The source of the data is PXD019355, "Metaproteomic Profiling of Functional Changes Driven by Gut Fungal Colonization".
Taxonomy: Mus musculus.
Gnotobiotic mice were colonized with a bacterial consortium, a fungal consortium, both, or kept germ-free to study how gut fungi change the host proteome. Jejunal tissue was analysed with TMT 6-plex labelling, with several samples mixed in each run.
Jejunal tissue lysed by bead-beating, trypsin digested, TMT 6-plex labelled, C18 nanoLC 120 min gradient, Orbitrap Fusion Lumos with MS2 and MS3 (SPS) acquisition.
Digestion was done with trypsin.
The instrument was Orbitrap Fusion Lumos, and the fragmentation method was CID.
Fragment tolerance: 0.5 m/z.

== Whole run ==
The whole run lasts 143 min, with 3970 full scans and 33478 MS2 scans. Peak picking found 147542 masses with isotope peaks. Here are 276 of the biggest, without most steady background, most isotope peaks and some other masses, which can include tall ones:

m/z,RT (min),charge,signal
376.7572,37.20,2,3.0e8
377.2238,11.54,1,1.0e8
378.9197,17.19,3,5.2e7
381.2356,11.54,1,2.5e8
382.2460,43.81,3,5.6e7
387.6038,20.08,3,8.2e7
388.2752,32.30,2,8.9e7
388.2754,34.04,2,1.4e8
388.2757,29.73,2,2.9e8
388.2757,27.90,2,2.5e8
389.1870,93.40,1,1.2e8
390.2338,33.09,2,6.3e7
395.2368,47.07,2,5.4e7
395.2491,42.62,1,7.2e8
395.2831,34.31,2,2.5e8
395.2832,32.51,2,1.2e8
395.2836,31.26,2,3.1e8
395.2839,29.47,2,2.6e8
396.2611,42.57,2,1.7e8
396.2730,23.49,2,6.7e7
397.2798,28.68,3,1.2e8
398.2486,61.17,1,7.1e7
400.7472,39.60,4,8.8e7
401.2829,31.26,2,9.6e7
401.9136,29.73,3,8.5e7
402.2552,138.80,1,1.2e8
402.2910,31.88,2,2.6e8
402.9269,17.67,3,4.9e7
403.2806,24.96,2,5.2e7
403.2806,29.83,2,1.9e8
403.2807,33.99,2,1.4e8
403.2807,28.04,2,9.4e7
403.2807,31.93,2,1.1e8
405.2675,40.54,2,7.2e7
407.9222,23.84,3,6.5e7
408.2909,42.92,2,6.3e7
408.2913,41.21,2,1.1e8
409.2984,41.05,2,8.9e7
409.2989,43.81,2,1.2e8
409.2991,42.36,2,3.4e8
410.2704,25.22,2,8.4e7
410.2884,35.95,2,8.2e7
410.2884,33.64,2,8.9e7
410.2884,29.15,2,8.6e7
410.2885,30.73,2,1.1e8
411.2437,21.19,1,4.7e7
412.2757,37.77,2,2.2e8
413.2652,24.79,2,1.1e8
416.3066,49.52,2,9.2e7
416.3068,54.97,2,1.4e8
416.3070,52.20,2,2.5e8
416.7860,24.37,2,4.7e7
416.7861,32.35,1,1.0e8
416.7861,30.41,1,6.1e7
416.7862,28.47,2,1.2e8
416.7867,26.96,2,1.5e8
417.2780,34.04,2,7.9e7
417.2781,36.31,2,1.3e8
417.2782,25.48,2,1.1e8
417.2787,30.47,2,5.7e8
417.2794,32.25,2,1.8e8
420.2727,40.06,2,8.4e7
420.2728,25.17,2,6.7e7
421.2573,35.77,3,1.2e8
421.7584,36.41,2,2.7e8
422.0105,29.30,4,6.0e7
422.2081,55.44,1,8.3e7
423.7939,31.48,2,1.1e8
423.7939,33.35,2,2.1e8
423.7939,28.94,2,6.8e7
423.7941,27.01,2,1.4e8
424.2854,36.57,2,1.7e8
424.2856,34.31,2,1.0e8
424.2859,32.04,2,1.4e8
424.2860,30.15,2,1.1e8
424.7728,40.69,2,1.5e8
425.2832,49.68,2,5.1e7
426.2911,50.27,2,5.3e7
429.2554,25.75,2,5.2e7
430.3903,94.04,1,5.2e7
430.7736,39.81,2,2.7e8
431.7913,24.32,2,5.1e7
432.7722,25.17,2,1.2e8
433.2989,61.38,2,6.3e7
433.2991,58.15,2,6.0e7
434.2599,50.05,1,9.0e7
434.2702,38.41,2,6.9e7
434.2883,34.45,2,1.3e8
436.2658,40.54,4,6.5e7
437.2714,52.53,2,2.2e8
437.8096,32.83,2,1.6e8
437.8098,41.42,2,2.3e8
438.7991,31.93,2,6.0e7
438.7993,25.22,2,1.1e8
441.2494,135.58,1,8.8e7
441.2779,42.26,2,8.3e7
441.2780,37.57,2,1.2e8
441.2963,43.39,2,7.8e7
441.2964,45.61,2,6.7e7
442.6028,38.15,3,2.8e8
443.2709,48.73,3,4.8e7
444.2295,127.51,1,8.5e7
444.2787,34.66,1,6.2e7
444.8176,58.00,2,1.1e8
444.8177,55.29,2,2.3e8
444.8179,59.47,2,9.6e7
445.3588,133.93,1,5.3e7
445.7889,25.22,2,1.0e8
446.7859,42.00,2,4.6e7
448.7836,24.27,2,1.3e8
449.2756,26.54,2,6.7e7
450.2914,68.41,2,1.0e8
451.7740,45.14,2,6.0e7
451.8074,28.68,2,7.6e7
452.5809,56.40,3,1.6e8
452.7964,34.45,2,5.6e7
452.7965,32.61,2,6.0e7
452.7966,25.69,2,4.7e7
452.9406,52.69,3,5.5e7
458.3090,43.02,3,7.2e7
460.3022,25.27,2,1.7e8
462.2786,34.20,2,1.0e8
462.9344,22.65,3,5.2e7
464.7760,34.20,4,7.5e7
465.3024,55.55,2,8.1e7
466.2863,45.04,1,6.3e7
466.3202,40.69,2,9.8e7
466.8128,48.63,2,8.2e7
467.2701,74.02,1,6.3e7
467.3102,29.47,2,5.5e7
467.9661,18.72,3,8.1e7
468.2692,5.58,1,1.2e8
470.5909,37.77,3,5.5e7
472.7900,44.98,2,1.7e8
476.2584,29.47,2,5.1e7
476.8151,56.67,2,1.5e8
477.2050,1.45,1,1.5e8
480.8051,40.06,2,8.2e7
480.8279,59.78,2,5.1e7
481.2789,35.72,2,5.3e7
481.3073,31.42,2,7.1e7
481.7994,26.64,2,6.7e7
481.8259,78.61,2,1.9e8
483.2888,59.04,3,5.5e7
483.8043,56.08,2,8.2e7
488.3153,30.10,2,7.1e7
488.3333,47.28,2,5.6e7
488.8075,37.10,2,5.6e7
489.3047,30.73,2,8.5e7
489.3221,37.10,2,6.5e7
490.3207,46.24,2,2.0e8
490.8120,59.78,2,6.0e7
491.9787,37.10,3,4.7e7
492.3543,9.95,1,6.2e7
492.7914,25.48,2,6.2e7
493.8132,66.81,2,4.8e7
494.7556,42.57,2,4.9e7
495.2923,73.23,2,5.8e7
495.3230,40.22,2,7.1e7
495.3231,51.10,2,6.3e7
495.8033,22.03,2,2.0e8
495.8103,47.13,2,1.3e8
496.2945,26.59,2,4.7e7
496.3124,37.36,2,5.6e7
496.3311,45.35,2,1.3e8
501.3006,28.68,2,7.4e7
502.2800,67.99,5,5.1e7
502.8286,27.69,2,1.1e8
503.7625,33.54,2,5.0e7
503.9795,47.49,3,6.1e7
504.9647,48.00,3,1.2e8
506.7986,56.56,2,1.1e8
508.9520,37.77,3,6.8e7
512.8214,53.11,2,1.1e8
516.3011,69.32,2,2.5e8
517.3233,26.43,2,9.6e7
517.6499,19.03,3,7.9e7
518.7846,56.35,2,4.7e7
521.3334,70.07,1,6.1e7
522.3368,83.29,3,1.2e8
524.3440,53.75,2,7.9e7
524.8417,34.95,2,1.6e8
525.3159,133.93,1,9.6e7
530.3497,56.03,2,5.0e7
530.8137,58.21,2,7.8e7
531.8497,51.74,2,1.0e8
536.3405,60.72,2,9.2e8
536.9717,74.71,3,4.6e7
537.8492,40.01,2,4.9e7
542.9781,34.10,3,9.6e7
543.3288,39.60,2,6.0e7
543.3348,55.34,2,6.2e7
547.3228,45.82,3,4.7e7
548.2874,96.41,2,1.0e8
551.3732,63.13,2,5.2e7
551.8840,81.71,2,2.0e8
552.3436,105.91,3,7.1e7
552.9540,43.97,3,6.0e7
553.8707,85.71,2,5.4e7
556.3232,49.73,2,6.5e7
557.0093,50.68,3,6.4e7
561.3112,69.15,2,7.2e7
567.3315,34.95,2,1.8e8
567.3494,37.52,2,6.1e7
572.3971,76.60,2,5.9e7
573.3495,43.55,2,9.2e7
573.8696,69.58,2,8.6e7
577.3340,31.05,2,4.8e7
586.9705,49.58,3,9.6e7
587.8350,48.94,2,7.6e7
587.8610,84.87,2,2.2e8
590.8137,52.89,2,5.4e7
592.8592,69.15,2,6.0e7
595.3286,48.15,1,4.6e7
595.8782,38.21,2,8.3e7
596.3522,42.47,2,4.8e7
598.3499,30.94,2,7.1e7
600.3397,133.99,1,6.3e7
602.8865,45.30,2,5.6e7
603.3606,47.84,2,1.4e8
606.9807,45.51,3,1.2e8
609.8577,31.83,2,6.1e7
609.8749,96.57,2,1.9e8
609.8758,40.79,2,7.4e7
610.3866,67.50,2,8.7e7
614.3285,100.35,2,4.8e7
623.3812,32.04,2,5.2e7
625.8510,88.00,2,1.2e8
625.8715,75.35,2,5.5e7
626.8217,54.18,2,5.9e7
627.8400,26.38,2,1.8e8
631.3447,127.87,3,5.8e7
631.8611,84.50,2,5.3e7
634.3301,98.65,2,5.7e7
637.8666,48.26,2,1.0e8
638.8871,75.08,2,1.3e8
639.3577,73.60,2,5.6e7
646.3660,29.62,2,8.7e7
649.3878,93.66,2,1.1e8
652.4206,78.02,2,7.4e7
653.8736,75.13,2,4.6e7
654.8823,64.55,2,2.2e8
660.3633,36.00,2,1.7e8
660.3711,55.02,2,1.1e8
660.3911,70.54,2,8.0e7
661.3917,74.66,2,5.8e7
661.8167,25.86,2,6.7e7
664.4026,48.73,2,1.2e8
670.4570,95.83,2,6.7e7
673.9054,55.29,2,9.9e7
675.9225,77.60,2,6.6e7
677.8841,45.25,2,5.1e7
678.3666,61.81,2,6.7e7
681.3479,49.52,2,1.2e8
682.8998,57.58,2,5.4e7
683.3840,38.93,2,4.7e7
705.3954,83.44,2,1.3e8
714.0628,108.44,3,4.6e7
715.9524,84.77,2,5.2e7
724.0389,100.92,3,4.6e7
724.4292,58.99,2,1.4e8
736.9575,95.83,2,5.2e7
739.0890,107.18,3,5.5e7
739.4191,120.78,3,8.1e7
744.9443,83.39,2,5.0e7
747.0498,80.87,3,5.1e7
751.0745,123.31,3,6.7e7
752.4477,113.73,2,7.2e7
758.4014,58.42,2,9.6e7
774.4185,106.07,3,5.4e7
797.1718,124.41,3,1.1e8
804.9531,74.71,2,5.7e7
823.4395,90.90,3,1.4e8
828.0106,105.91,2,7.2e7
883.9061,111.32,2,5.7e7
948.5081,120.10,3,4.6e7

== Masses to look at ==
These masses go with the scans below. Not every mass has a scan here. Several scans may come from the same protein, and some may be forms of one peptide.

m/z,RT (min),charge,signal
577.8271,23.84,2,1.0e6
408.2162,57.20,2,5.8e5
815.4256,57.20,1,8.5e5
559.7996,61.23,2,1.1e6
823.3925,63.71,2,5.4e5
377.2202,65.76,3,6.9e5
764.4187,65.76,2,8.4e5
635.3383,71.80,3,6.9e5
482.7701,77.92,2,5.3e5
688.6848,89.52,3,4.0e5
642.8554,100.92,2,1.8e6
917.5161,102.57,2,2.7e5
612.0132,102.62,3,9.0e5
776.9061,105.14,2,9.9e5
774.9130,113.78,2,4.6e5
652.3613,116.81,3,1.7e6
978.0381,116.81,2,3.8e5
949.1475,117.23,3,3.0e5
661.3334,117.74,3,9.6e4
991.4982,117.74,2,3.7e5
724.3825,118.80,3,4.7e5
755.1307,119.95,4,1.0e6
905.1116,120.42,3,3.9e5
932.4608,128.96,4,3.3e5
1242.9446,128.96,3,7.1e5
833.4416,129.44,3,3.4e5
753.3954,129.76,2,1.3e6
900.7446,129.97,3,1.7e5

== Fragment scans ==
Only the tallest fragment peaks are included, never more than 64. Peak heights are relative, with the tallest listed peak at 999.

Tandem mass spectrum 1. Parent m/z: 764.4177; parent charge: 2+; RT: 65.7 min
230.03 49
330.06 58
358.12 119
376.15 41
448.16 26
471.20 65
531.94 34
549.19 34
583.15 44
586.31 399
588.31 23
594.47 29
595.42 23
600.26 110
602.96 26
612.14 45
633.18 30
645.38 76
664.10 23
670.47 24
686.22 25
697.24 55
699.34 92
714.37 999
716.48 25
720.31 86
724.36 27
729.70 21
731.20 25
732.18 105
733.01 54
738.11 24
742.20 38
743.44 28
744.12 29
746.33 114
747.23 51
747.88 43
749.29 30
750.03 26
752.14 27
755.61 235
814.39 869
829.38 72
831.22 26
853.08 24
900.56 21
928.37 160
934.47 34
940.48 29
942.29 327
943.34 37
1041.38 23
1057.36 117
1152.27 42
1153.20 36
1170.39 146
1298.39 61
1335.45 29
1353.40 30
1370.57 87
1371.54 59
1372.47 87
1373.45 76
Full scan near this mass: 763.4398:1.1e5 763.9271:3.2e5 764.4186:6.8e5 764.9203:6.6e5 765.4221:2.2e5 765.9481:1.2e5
Assigned peaks: [(600.26, "y5"), (714.37, "y6"), (829.38, "y7"), (942.29, "y8"), (1057.36, "y9"), (1170.39, "y10"), (358.12, "b1"), (471.20, "b2"), (586.31, "b3"), (699.34, "b4"), (814.39, "b5"), (928.37, "b6"), (583.15, "y5-NH3"), (697.24, "y6-NH3"), (330.06, "a1"), (755.61, "p-H2O++"), (943.34, "y8 13C")]
Interpretation: [TMT6plex]-QLDIDNPQSIR - 0.99
Protein: Carbonyl reductase [NADPH] 1 (Cbr1, P48758)

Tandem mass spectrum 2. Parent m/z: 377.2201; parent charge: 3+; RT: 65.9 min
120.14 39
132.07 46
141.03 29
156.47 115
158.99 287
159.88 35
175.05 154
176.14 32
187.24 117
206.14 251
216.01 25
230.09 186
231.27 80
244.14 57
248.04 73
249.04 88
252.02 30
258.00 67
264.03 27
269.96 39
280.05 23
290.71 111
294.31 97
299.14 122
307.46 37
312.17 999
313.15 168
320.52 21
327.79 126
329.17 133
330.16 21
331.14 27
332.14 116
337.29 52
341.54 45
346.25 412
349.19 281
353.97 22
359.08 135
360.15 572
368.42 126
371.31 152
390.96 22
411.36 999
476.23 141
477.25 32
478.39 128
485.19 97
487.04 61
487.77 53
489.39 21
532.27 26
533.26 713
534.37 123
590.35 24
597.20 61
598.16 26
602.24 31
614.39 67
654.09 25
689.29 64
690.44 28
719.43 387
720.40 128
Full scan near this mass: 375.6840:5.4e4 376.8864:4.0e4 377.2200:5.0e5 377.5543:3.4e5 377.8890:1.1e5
Assigned peaks: [(175.05, "y1"), (312.17, "y2"), (411.36, "y3"), (206.14, "y3++"), (597.20, "y4"), (299.14, "y4++"), (327.79, "y5++"), (329.17, "b1"), (476.23, "b2"), (533.26, "b3"), (719.43, "b4"), (360.15, "b4++"), (478.39, "b6++"), (371.31, "p-H2O+++"), (120.14, "Imm-F"), (158.99, "Imm-W"), (477.25, "b2 13C"), (534.37, "b3 13C"), (598.16, "y4 13C"), (720.40, "b4 13C")]
Interpretation: [TMT6plex]-VFGWVHR - 0.99
Protein: Asparagine--tRNA ligase, cytoplasmic (Nars1, Q8BP47)

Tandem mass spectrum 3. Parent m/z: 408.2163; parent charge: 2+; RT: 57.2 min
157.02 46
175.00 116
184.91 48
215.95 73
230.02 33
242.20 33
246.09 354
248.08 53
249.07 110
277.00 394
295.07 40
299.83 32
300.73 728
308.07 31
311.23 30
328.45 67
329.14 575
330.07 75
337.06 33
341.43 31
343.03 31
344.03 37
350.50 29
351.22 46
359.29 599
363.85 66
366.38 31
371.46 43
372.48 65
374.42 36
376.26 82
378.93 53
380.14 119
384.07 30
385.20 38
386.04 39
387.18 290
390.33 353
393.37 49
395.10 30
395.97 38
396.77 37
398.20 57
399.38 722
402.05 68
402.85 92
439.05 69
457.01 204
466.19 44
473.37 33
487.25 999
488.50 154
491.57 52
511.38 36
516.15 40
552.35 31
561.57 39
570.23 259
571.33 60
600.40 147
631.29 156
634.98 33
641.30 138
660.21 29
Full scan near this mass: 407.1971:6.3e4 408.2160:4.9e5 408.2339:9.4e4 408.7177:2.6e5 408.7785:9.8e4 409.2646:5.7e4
Assigned peaks: [(175.00, "y1"), (246.09, "y2"), (359.29, "y3"), (488.50, "y4"), (457.01, "b4"), (570.23, "b5"), (641.30, "b6"), (399.38, "p-H2O++"), (571.33, "b5 13C")]
Interpretation: [Acetyl]-DAVELAR - 0.90
Protein: E3 ubiquitin-protein ligase TRIM17 (Trim17, Q7TPM3)

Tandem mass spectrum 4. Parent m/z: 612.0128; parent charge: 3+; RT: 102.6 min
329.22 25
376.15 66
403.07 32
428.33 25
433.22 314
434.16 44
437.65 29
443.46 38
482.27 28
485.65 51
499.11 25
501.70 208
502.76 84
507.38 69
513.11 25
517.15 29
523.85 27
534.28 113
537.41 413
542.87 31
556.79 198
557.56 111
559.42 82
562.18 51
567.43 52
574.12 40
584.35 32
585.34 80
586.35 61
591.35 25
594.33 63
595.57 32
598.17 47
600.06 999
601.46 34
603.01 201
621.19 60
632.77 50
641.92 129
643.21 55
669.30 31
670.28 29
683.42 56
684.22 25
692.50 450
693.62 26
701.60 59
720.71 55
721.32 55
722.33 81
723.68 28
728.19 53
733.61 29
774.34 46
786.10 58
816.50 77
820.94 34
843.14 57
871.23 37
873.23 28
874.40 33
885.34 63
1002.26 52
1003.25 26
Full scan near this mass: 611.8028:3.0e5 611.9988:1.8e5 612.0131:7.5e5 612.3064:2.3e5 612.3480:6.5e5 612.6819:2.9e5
Assigned peaks: [(376.15, "y1"), (433.22, "y2"), (534.28, "y3"), (621.19, "y4"), (722.33, "y5"), (600.06, "b3"), (885.34, "b5"), (556.79, "b7++"), (517.15, "y3-NH3"), (641.92, "b9-H2O++"), (692.50, "b10-H2O++"), (434.16, "y2 13C")]
Interpretation: [TMT6plex]-SPWWVQVTSTGK[TMT6plex] - 0.99
Protein: a variant or close relative of Aminoacylase-1 (Acy1, Q99JW2)

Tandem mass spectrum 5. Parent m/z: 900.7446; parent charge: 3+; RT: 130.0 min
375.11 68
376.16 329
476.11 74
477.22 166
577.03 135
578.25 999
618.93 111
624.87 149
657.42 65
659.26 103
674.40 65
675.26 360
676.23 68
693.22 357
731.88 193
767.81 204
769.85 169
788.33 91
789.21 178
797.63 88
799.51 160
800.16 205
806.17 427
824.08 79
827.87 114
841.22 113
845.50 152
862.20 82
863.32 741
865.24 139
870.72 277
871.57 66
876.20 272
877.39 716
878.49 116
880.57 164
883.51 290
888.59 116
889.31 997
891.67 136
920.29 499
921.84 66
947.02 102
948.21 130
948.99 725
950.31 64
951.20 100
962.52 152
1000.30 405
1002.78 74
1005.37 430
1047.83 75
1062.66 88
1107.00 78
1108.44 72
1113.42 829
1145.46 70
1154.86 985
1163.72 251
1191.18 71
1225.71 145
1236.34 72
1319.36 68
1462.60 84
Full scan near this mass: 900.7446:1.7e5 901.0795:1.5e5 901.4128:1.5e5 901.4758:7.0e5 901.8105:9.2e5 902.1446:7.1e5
Assigned peaks: [(876.20, "y8"), (657.42, "b4"), (1062.66, "b7"), (877.39, "b13++"), (1225.71, "b20++")]
Interpretation: [TMT6plex]-NPTDEYLEGMMNEAPGPINFTM - 0.65
Protein: Myosin regulatory light polypeptide 9 (Myl9, Q9CQ19), if the peptide is right

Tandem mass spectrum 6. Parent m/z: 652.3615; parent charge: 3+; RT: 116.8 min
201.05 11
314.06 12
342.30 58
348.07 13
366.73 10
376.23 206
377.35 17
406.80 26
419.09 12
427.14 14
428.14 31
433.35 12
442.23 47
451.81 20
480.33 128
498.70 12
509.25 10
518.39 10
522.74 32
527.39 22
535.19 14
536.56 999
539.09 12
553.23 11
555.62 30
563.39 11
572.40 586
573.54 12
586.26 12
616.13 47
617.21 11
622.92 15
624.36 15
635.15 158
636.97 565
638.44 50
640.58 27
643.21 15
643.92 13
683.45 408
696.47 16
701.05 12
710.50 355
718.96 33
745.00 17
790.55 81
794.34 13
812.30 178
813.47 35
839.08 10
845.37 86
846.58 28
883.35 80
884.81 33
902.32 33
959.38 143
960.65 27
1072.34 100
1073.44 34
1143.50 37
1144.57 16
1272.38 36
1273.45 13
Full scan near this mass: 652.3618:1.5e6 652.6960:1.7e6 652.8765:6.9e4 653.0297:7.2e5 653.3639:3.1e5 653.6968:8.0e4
Assigned peaks: [(376.23, "y1"), (683.45, "y3"), (342.30, "y3++"), (812.30, "y4"), (406.80, "y4++"), (883.35, "y5"), (442.23, "y5++"), (527.39, "y7++"), (555.62, "y8++"), (635.15, "b3"), (845.37, "b5"), (902.32, "b6"), (451.81, "b6++"), (959.38, "b7"), (480.33, "b7++"), (1072.34, "b8"), (536.56, "b8++"), (1143.50, "b9"), (572.40, "b9++"), (1272.38, "b10"), (636.97, "b10++"), (710.50, "b11++"), (790.55, "b12++"), (377.35, "y1 13C"), (813.47, "y4 13C"), (1073.44, "b8 13C"), (1144.57, "b9 13C"), (1273.45, "b10 13C")]
Interpretation: [TMT6plex]-EYLPIGGLAEFC[Carbamidomethyl]K[TMT6plex] - 0.99
Protein: Aspartate aminotransferase, mitochondrial (Got2, P05202)

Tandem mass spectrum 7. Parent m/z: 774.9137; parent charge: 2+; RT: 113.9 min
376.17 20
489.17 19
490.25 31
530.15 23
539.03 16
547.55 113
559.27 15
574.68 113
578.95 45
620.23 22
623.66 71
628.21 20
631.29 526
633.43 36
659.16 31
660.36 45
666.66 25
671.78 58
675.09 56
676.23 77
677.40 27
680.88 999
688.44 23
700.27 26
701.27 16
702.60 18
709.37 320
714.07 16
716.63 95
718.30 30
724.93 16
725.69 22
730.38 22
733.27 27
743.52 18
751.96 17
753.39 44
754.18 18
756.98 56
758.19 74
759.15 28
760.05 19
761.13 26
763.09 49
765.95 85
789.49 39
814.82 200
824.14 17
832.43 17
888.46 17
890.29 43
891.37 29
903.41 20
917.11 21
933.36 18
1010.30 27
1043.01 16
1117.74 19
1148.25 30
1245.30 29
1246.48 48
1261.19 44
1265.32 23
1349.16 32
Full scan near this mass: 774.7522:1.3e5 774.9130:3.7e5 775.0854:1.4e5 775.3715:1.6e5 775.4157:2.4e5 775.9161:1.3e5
Assigned peaks: [(530.15, "y5"), (659.16, "y6"), (547.55, "b3"), (660.36, "b4"), (890.29, "b6"), (733.27, "a5"), (765.95, "p-H2O++"), (891.37, "b6 13C")]
Interpretation: [TMT6plex]-SETITEEELVGL - 0.90
Protein: Carbonyl reductase [NADPH] 1 (Cbr1, P48758)

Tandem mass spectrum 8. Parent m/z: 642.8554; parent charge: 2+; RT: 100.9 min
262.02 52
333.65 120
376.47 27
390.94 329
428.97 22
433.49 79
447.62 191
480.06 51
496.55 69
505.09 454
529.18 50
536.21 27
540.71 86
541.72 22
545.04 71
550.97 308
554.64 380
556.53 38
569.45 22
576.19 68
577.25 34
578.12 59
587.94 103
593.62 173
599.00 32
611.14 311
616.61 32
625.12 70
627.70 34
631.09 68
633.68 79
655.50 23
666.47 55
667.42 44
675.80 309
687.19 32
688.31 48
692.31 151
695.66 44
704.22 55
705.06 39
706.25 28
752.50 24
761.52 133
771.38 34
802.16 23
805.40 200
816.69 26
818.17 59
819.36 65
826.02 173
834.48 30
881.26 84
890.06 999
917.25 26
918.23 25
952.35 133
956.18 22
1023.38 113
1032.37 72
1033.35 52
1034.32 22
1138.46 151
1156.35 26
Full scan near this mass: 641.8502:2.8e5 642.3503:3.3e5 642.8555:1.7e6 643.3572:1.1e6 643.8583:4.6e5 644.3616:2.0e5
Assigned peaks: [(262.02, "y2"), (480.06, "y4"), (692.31, "b4"), (805.40, "b5"), (952.35, "b6"), (1023.38, "b7"), (1138.46, "b8"), (576.19, "y5-NH3"), (688.31, "y6-H2O"), (550.97, "a3"), (577.25, "y5-NH3 13C")]
Interpretation: [TMT6plex]-VYSLLFADQ - 0.99
Protein: E3 ubiquitin-protein ligase RNF213 (Rnf213, E9Q555)

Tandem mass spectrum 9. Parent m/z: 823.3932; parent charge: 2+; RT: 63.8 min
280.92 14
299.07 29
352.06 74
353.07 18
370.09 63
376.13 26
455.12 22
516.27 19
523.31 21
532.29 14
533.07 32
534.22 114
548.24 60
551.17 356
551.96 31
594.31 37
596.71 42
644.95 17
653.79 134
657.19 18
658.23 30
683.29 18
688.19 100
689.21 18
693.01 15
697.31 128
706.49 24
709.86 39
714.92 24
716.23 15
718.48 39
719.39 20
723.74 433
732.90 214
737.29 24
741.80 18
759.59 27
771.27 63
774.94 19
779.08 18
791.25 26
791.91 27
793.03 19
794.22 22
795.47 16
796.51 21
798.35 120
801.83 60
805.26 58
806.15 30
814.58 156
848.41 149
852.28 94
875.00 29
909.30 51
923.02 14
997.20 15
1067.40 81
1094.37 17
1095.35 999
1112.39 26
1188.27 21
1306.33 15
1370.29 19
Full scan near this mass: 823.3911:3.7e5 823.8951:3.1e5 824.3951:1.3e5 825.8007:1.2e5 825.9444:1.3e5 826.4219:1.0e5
Assigned peaks: [(551.17, "y5"), (737.29, "y6"), (794.22, "y7"), (523.31, "b3"), (594.31, "b4"), (852.28, "b6"), (909.30, "b7"), (1095.35, "b8"), (653.79, "b10++"), (697.31, "b11++"), (732.90, "b12++"), (533.07, "y5-H2O"), (534.22, "y5-NH3"), (688.19, "b11-H2O++"), (1067.40, "a8"), (723.74, "b12-H2O++ or b5"), (814.58, "p-H2O++")]
Interpretation: [TMT6plex]-GVHAEEGWPNSAY - 0.99
Protein: Carbonyl reductase [NADPH] 1 (Cbr1, P48758)

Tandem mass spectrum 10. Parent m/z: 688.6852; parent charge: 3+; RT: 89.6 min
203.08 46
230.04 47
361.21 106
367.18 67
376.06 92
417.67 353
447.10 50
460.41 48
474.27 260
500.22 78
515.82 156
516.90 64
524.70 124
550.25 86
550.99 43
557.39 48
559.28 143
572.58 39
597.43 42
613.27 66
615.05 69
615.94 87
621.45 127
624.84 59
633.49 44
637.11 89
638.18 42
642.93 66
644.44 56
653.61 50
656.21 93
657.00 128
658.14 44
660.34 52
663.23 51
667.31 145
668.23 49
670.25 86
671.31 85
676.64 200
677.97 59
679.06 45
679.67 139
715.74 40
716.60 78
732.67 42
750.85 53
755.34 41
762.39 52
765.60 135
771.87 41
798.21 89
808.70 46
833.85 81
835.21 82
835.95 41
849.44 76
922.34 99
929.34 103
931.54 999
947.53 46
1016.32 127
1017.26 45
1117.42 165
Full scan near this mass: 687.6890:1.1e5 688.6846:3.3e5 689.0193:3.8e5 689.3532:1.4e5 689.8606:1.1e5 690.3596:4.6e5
Assigned peaks: [(203.08, "y2"), (798.21, "y7"), (929.34, "y8"), (1016.32, "y9"), (1117.42, "y10"), (615.94, "y11++"), (849.44, "y15++"), (367.18, "b1"), (361.21, "b4++"), (417.67, "b5++"), (947.53, "b6"), (474.27, "b6++"), (524.70, "b7++"), (833.85, "b12++"), (931.54, "b14++"), (621.45, "b14+++"), (922.34, "b14-H2O++"), (559.28, "y10++ or b8-H2O++"), (1017.26, "y9 13C")]
Interpretation: [TMT6plex]-HPQELLTSMDFHPVPS - 0.99
Protein: Pyrethroid hydrolase Ces2a (Ces2a, Q8QZR3)

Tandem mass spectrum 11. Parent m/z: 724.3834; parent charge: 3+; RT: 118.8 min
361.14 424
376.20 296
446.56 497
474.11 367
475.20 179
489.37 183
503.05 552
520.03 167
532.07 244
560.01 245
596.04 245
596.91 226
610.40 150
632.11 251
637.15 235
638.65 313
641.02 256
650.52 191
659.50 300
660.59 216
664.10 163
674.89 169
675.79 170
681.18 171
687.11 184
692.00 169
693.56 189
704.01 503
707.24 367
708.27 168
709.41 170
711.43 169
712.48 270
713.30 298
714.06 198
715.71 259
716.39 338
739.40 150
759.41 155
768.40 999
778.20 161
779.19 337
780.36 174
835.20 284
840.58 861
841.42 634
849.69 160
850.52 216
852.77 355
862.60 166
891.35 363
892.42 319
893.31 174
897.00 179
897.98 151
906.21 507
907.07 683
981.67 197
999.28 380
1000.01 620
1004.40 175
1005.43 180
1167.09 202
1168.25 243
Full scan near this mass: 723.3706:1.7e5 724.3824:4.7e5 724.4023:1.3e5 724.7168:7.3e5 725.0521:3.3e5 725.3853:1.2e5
Assigned peaks: [(361.14, "y2"), (474.11, "y3"), (637.15, "y4"), (641.02, "y10++"), (664.10, "b4"), (778.20, "b5"), (891.35, "b6"), (1004.40, "b7"), (596.04, "b9++"), (768.40, "b12++"), (849.69, "b13++"), (906.21, "b14++"), (999.28, "b15++"), (840.58, "b13-H2O++"), (897.00, "b14-H2O++")]
Interpretation: [TMT6plex]-ALYSNILGEENTYLWR - 0.90
Protein: Solute carrier family 25 member 3 (Slc25a3, Q8VEM8)

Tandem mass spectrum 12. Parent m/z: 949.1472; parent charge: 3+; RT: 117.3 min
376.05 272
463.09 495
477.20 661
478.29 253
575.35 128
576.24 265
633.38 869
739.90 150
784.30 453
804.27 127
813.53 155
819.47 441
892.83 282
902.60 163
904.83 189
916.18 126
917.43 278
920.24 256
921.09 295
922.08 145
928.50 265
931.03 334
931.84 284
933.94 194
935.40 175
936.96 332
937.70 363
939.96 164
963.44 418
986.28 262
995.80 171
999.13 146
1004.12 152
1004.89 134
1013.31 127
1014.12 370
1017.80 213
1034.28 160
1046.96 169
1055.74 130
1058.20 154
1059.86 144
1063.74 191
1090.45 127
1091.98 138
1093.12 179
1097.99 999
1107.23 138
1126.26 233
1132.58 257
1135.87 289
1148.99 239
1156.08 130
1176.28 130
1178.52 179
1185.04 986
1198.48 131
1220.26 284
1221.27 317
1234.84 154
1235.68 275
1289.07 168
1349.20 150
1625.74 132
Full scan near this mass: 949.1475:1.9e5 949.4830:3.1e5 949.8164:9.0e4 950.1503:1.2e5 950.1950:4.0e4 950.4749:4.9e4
Assigned peaks: [(376.05, "y1"), (477.20, "y2"), (576.24, "y3"), (633.38, "y4"), (819.47, "y5"), (920.24, "y6"), (986.28, "b7"), (963.44, "b15++"), (1014.12, "b16++"), (1107.23, "b17++"), (1185.04, "b19++"), (1235.68, "b20++"), (1097.99, "b17-H2O++"), (739.90, "b11++ or y11-H2O++"), (804.27, "b12-H2O++ or y12-H2O++"), (813.53, "y12++ or b12++"), (1135.87, "b18++ or y18-H2O++"), (1220.26, "y9 or b9"), (1625.74, "y12 or b12"), (478.29, "y2 13C")]
Interpretation: [TMT6plex]-LITNDEAYAEEFGNETWGVTK[TMT6plex] - 0.99
Protein: Calreticulin (Calr, P14211)

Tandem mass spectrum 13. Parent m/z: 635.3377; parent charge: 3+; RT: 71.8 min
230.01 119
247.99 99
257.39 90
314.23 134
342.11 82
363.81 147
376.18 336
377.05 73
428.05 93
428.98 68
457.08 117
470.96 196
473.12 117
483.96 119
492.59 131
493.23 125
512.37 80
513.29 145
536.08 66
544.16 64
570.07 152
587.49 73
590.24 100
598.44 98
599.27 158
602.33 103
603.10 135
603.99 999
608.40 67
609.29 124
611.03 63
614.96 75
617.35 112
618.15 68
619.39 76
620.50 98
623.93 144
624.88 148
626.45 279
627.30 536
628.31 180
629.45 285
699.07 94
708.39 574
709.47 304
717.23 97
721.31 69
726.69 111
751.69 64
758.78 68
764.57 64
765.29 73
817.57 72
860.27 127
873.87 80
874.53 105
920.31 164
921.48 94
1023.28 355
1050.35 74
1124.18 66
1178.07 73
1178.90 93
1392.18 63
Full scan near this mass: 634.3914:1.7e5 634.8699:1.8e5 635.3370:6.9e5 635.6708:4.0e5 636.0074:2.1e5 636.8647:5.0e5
Assigned peaks: [(376.18, "y1"), (513.29, "y2"), (257.39, "y2++"), (627.30, "y4"), (314.23, "y4++"), (363.81, "y5++"), (428.05, "y6++"), (492.59, "y7++"), (599.27, "y9++"), (609.29, "b3"), (920.31, "b6"), (765.29, "b12++"), (708.39, "b4 or y5-H2O"), (629.45, "p-H2O+++"), (377.05, "y1 13C"), (628.31, "y4 13C"), (921.48, "b6 13C")]
Interpretation: [TMT6plex]-MTFVPDEEVGGHK[TMT6plex] - 0.99
Protein: Aminoacylase-1 (Acy1, Q99JW2)

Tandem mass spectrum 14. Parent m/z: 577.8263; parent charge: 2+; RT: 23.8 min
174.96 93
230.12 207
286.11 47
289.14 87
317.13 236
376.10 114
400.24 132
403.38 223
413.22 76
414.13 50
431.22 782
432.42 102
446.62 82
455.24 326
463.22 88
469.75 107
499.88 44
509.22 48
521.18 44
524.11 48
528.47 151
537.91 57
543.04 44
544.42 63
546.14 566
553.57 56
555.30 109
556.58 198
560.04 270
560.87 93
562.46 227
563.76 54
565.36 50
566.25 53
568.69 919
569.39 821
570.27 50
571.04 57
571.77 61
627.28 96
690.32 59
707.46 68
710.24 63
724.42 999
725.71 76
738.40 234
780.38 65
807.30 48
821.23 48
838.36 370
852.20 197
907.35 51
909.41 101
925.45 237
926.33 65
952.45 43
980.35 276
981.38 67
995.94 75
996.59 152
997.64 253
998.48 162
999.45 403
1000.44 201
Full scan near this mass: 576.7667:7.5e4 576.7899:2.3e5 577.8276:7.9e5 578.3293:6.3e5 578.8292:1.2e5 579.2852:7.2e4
Assigned peaks: [(174.96, "y1"), (627.28, "y6"), (724.42, "y7"), (838.36, "y8"), (317.13, "b1"), (431.22, "b2"), (528.47, "b3"), (738.40, "b5"), (852.20, "b6"), (909.41, "b7"), (980.35, "b8"), (286.11, "y3-NH3"), (400.24, "y4-NH3"), (707.46, "y7-NH3"), (413.22, "b2-H2O"), (289.14, "a1"), (403.38, "a2"), (952.45, "a8"), (568.69, "p-H2O++"), (432.42, "b2 13C"), (981.38, "b8 13C")]
Interpretation: [TMT6plex]-SNPPLNGAR - 0.99
Protein: Aspartate aminotransferase, mitochondrial (Got2, P05202)

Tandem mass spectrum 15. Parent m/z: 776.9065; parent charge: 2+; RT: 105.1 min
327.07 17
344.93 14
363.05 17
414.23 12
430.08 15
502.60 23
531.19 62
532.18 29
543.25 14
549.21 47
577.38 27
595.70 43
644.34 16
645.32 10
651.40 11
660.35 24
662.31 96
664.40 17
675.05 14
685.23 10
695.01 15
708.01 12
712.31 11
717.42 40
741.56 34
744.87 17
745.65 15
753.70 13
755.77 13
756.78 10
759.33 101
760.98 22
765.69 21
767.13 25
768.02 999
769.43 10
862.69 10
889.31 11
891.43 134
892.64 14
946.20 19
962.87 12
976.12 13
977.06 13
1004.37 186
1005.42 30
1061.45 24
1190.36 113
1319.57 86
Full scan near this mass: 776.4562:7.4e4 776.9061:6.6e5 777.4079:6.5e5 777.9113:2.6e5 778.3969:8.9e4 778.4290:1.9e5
Assigned peaks: [(662.31, "y6"), (577.38, "b3"), (891.43, "b6"), (1004.37, "b7"), (1061.45, "b8"), (1190.36, "b9"), (1319.57, "b10"), (531.19, "y5-H2O"), (768.02, "p-H2O++"), (1005.42, "b7 13C")]
Interpretation: [TMT6plex]-ALYSNILGEENT - 0.99
Protein: Solute carrier family 25 member 3 (Slc25a3, Q8VEM8)

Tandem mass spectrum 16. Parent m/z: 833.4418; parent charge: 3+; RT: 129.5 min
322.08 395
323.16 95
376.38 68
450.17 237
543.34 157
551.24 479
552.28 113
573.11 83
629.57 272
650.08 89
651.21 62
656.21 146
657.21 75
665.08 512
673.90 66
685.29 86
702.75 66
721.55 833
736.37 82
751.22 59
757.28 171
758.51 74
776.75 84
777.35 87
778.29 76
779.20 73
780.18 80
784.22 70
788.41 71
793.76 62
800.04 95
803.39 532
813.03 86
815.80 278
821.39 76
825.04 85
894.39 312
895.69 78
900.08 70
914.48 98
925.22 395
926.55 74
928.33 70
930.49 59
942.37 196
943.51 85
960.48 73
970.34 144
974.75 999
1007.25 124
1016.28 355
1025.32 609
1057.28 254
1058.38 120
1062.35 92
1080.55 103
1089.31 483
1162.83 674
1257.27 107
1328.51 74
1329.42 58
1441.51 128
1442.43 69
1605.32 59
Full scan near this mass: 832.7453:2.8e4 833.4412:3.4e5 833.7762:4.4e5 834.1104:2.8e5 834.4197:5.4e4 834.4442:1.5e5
Assigned peaks: [(322.08, "y2"), (450.17, "y3"), (551.24, "y4"), (650.08, "y5"), (894.39, "y7"), (1057.28, "y8"), (543.34, "b3"), (757.28, "b5"), (942.37, "b7"), (629.57, "b9++"), (1328.51, "b10"), (665.08, "b10++"), (1441.51, "b11"), (721.55, "b11++"), (803.39, "b12++"), (925.22, "b14++"), (974.75, "b15++"), (1025.32, "b16++"), (1089.31, "b17++"), (1162.83, "b18++"), (793.76, "b12-H2O++"), (1016.28, "b16-H2O++"), (914.48, "a7"), (552.28, "y4 13C"), (943.51, "b7 13C"), (1058.38, "y8 13C"), (1329.42, "b10 13C"), (1442.43, "b11 13C")]
Interpretation: [TMT6plex]-TLVLTGQWEALYDEVTQFR - 0.99
Protein: Deoxyribose-phosphate aldolase (Dera, Q91YP3)

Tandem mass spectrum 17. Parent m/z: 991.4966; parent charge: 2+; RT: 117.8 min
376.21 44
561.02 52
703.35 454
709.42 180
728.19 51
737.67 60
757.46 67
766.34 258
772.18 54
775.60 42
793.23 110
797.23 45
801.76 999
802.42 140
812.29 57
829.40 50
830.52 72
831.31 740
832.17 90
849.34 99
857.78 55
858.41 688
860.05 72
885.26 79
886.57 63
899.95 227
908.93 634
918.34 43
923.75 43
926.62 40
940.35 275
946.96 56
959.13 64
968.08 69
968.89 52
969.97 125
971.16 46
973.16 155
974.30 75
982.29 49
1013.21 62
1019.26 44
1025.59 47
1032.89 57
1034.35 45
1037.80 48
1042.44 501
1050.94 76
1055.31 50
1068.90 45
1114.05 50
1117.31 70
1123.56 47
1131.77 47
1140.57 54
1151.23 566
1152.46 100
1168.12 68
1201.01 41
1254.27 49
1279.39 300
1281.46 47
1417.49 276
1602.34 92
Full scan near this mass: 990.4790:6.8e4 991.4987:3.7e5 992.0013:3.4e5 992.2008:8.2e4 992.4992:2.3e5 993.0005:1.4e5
Assigned peaks: [(728.19, "y7"), (940.35, "y9"), (1151.23, "y11"), (1279.39, "y12"), (703.35, "b4"), (831.31, "b5"), (1042.44, "b7"), (1417.49, "b10"), (1602.34, "b13"), (982.29, "p-H2O++"), (832.17, "b5 13C")]
Interpretation: [TMT6plex]-IC[Carbamidomethyl]TVQPNPDYGGAITF - 0.90
Protein: Aminoacylase-1 (Acy1, Q99JW2)

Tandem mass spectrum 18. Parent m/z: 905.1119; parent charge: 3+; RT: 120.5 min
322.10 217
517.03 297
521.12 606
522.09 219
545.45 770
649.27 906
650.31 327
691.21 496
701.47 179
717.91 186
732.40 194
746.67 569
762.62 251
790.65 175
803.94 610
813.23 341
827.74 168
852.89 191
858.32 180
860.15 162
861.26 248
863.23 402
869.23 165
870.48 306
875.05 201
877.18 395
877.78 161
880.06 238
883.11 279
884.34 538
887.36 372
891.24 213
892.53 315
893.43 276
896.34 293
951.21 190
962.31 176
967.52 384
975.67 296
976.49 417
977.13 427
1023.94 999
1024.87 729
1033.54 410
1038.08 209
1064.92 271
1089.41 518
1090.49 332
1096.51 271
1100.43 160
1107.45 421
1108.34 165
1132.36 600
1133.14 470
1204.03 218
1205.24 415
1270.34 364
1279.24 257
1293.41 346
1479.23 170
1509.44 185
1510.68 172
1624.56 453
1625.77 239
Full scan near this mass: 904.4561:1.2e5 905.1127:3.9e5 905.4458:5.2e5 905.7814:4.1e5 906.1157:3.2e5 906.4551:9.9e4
Assigned peaks: [(322.10, "y2"), (521.12, "y4"), (649.27, "y5"), (863.23, "y7"), (1089.41, "y9"), (717.91, "y12++"), (803.94, "y14++"), (869.23, "y15++"), (951.21, "y16++"), (1107.45, "b7"), (691.21, "b10++"), (1509.44, "b11"), (1624.56, "b12"), (861.26, "b13++"), (1132.36, "b18++"), (1270.34, "b20++"), (967.52, "b15-H2O++"), (1023.94, "b16-H2O++"), (813.23, "b5 or b12++"), (976.49, "b6 or b15++"), (522.09, "y4 13C"), (650.31, "y5 13C"), (1090.49, "y9 13C"), (1108.34, "b7 13C")]
Interpretation: [TMT6plex]-LLVEEYMGDTEDPETLQAQFR - 0.99
Protein: Pyrethroid hydrolase Ces2a (Ces2a, Q8QZR3)

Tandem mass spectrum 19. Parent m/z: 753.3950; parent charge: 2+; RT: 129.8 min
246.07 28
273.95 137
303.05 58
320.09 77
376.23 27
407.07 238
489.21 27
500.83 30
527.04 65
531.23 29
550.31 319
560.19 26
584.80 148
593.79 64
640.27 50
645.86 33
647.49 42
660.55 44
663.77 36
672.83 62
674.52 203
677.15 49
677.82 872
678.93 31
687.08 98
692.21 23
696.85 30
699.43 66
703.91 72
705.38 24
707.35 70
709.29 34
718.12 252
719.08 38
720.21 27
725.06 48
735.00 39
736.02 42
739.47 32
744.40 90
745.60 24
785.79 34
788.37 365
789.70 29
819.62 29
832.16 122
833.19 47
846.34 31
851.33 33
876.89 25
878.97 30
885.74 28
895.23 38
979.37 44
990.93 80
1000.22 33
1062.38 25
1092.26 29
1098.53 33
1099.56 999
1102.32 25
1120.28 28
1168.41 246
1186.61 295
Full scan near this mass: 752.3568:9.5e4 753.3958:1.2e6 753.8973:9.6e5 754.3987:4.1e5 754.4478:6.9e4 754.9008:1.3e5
Assigned peaks: [(320.09, "y2"), (407.07, "y3"), (718.12, "y6"), (832.16, "y7"), (979.37, "y8"), (674.52, "b4"), (788.37, "b5"), (1099.56, "b8"), (1186.61, "b9"), (744.40, "p-H2O++"), (719.08, "y6 13C"), (833.19, "y7 13C")]
Interpretation: [TMT6plex]-LALFNPDVSWD - 0.99
Protein: Cytochrome c oxidase subunit NDUFA4 (Ndufa4, Q62425)

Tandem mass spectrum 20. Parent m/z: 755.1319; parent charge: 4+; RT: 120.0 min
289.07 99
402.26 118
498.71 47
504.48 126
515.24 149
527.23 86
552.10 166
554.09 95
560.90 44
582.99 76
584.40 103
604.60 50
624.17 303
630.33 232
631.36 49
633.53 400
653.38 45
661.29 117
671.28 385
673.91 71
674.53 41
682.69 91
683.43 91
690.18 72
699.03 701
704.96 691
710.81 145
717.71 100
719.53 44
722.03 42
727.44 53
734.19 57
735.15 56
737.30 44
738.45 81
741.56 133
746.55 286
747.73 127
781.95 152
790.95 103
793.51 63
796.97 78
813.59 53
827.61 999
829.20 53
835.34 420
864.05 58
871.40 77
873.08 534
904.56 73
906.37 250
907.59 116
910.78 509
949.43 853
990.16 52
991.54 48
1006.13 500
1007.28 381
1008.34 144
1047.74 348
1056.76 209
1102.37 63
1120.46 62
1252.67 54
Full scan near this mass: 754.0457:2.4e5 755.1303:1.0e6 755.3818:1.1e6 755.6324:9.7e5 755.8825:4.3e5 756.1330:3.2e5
Assigned peaks: [(289.07, "y2"), (402.26, "y3"), (515.24, "y4"), (630.33, "y5"), (906.37, "y7"), (504.48, "y8++"), (1120.46, "y9"), (560.90, "y9++"), (582.99, "b8++"), (552.10, "b12+++"), (584.40, "b13+++"), (949.43, "b14++"), (633.53, "b14+++"), (1006.13, "b15++"), (671.28, "b15+++"), (1056.76, "b16++"), (704.96, "b16+++"), (835.34, "b19+++"), (873.08, "b20+++"), (910.78, "b21+++"), (738.45, "b11-H2O++"), (682.69, "y11++ or b10++"), (827.61, "y13++ or b12++"), (631.36, "y5 13C")]
Interpretation: [TMT6plex]-HLAEFTHVEAEC[Carbamidomethyl]PFLTFEDLLNR - 0.99
Protein: Asparagine--tRNA ligase, cytoplasmic (Nars1, Q8BP47)

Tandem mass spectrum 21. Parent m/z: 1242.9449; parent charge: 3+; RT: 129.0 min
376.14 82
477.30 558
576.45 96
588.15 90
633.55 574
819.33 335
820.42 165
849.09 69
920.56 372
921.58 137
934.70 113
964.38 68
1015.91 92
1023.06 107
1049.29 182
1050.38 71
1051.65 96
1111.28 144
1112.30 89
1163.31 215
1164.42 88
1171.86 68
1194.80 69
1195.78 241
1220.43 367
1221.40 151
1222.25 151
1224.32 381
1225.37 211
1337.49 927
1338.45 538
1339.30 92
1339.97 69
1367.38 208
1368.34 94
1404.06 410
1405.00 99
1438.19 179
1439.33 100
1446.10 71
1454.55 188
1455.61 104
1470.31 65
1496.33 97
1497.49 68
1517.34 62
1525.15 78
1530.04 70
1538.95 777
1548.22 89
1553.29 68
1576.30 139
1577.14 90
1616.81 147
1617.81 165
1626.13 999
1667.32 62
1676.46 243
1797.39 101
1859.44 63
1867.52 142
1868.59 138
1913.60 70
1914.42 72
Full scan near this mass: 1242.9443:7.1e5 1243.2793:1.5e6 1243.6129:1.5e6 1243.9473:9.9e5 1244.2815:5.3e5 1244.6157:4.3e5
Relative to scan 12, the neutral mass is about 881.39 Da heavier. Recurring here: that scan's y1, y2, y4, y5 and y6. Moved by the same mass, divided by the ion's charge: that scan's b7 to 1867.52 (b15 here), b15++ to 1404.06 (b23++ here), b16++ to 1454.55 (b24++ here), b19++ to 1626.13 (b27++ here), b20++ to 1676.46 (b28++ here).
Assigned peaks: [(376.14, "y1"), (477.30, "y2"), (633.55, "y4"), (819.33, "y5"), (920.56, "y6"), (1049.29, "y7"), (1163.31, "y8"), (1220.43, "y9"), (1367.38, "y10"), (849.09, "y13++"), (1859.44, "y14"), (1195.78, "y19++"), (588.15, "b4"), (964.38, "b7"), (1111.28, "b8"), (1224.32, "b9"), (1337.49, "b10"), (1867.52, "b15"), (934.70, "b15++"), (1015.91, "b16++"), (1051.65, "b17++"), (1339.97, "b22++"), (1404.06, "b23++"), (1454.55, "b24++"), (1576.30, "b26++"), (1626.13, "b27++"), (1676.46, "b28++"), (1913.60, "y15-NH3"), (1617.81, "y26-H2O++"), (1616.81, "b27-H2O++"), (1667.32, "b28-H2O++"), (1496.33, "y11 or y24++"), (820.42, "y5 13C"), (921.58, "y6 13C"), (1050.38, "y7 13C"), (1112.30, "b8 13C"), (1164.42, "y8 13C"), (1221.40, "y9 13C"), (1225.37, "b9 13C"), (1338.45, "b10 13C"), (1368.34, "y10 13C"), (1868.59, "b15 13C"), (1914.42, "y15-NH3 13C")]
Interpretation: [TMT6plex]-SGTIFDNFLITNDEAYAEEFGNETWGVTK[TMT6plex] - 0.99
Protein: Calreticulin (Calr, P14211)

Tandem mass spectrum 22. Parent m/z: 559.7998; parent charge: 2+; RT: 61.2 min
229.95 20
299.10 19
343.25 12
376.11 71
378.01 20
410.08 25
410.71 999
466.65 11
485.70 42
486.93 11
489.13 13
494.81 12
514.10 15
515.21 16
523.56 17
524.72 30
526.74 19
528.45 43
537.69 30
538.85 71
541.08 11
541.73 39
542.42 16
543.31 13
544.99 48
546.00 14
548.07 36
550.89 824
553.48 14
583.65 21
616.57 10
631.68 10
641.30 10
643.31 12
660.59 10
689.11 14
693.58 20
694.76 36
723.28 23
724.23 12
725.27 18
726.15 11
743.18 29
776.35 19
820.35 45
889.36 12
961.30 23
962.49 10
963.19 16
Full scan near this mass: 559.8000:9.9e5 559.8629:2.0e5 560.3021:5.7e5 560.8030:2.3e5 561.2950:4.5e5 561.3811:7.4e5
Assigned peaks: none
Interpretation: unassigned

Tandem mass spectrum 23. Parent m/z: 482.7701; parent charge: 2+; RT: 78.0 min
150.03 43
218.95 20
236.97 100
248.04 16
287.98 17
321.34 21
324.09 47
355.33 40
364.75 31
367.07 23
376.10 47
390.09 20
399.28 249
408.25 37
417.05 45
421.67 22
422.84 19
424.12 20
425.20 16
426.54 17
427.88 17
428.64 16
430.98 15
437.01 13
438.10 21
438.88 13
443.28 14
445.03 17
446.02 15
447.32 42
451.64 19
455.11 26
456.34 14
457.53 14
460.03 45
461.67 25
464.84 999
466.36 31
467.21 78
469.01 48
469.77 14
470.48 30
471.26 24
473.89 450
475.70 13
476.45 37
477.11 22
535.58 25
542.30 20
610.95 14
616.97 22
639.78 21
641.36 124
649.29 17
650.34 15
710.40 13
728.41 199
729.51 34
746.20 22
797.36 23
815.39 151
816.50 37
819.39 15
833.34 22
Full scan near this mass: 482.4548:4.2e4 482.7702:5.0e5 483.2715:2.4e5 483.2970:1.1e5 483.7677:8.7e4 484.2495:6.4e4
Assigned peaks: [(150.03, "y1"), (236.97, "y2"), (324.09, "y3"), (641.36, "b4"), (728.41, "b5"), (815.39, "b6"), (797.36, "b6-H2O"), (473.89, "p-H2O++"), (729.51, "b5 13C"), (816.50, "b6 13C")]
Interpretation: [TMT6plex]-VVNVSSM - 0.95
Protein: Carbonyl reductase [NADPH] 1 (Cbr1, P48758)

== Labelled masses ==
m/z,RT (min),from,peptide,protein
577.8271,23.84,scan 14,[TMT6plex]-SNPPLNGAR,Got2
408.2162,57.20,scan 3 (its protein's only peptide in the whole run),[Acetyl]-DAVELAR,Trim17 (rests on one peptide)
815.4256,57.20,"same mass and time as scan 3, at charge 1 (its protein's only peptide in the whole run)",[Acetyl]-DAVELAR,Trim17 (rests on one peptide)
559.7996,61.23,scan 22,unassigned,-
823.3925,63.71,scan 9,[TMT6plex]-GVHAEEGWPNSAY,Cbr1
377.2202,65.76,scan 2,[TMT6plex]-VFGWVHR,Nars1
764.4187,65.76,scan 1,[TMT6plex]-QLDIDNPQSIR,Cbr1
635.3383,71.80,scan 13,[TMT6plex]-MTFVPDEEVGGHK[TMT6plex],Acy1
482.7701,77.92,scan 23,[TMT6plex]-VVNVSSM,Cbr1
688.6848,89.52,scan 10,[TMT6plex]-HPQELLTSMDFHPVPS,Ces2a
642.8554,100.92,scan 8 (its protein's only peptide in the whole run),[TMT6plex]-VYSLLFADQ,Rnf213 (rests on one peptide)
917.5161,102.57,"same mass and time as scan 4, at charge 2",[TMT6plex]-SPWWVQVTSTGK[TMT6plex],a variant or close relative of Acy1
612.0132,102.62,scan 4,[TMT6plex]-SPWWVQVTSTGK[TMT6plex],a variant or close relative of Acy1
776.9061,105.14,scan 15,[TMT6plex]-ALYSNILGEENT,Slc25a3
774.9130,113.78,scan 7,[TMT6plex]-SETITEEELVGL,Cbr1
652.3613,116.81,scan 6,[TMT6plex]-EYLPIGGLAEFC[Carbamidomethyl]K[TMT6plex],Got2
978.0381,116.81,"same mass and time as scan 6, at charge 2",[TMT6plex]-EYLPIGGLAEFC[Carbamidomethyl]K[TMT6plex],Got2
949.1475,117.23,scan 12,[TMT6plex]-LITNDEAYAEEFGNETWGVTK[TMT6plex],Calr
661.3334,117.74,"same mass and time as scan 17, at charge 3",[TMT6plex]-IC[Carbamidomethyl]TVQPNPDYGGAITF,Acy1
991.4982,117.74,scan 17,[TMT6plex]-IC[Carbamidomethyl]TVQPNPDYGGAITF,Acy1
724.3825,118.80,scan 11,[TMT6plex]-ALYSNILGEENTYLWR,Slc25a3
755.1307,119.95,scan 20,[TMT6plex]-HLAEFTHVEAEC[Carbamidomethyl]PFLTFEDLLNR,Nars1
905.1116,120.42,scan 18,[TMT6plex]-LLVEEYMGDTEDPETLQAQFR,Ces2a
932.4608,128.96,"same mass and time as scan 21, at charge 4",[TMT6plex]-SGTIFDNFLITNDEAYAEEFGNETWGVTK[TMT6plex],Calr
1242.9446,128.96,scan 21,[TMT6plex]-SGTIFDNFLITNDEAYAEEFGNETWGVTK[TMT6plex],Calr
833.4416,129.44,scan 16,[TMT6plex]-TLVLTGQWEALYDEVTQFR,Dera
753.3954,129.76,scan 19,[TMT6plex]-LALFNPDVSWD,Ndufa4
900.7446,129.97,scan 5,[TMT6plex]-NPTDEYLEGMMNEAPGPINFTM (uncertain),"Myl9, if the peptide is right"

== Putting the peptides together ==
- Scans 1, 7, 9 and 23: 4 peptides of Carbonyl reductase [NADPH] 1 (Cbr1, P48758). These scans cover residues 61-71, 135-141, 160-171 and 182-194 of its 277 residues.
- Scans 2 and 20: 2 peptides of Asparagine--tRNA ligase, cytoplasmic (Nars1, Q8BP47). These scans cover residues 141-147 and 342-364 of its 559 residues.
- Scans 4, 13 and 17: 3 peptides of Aminoacylase-1 (Acy1, Q99JW2) or of its close relatives.
- Scans 6 and 14: 2 peptides of Aspartate aminotransferase, mitochondrial (Got2, P05202). These scans cover residues 95-107 and 317-325 of its 430 residues.
- Scans 10 and 18: 2 peptides of Pyrethroid hydrolase Ces2a (Ces2a, Q8QZR3). These scans cover residues 321-336 and 387-407 of its 558 residues.
- Scans 11 and 15: 2 peptides of Solute carrier family 25 member 3 (Slc25a3, Q8VEM8). These scans cover residues 141-156 of its 357 residues.
- Scans 12 and 21: 2 peptides of Calreticulin (Calr, P14211). These scans cover residues 323-351 of its 416 residues.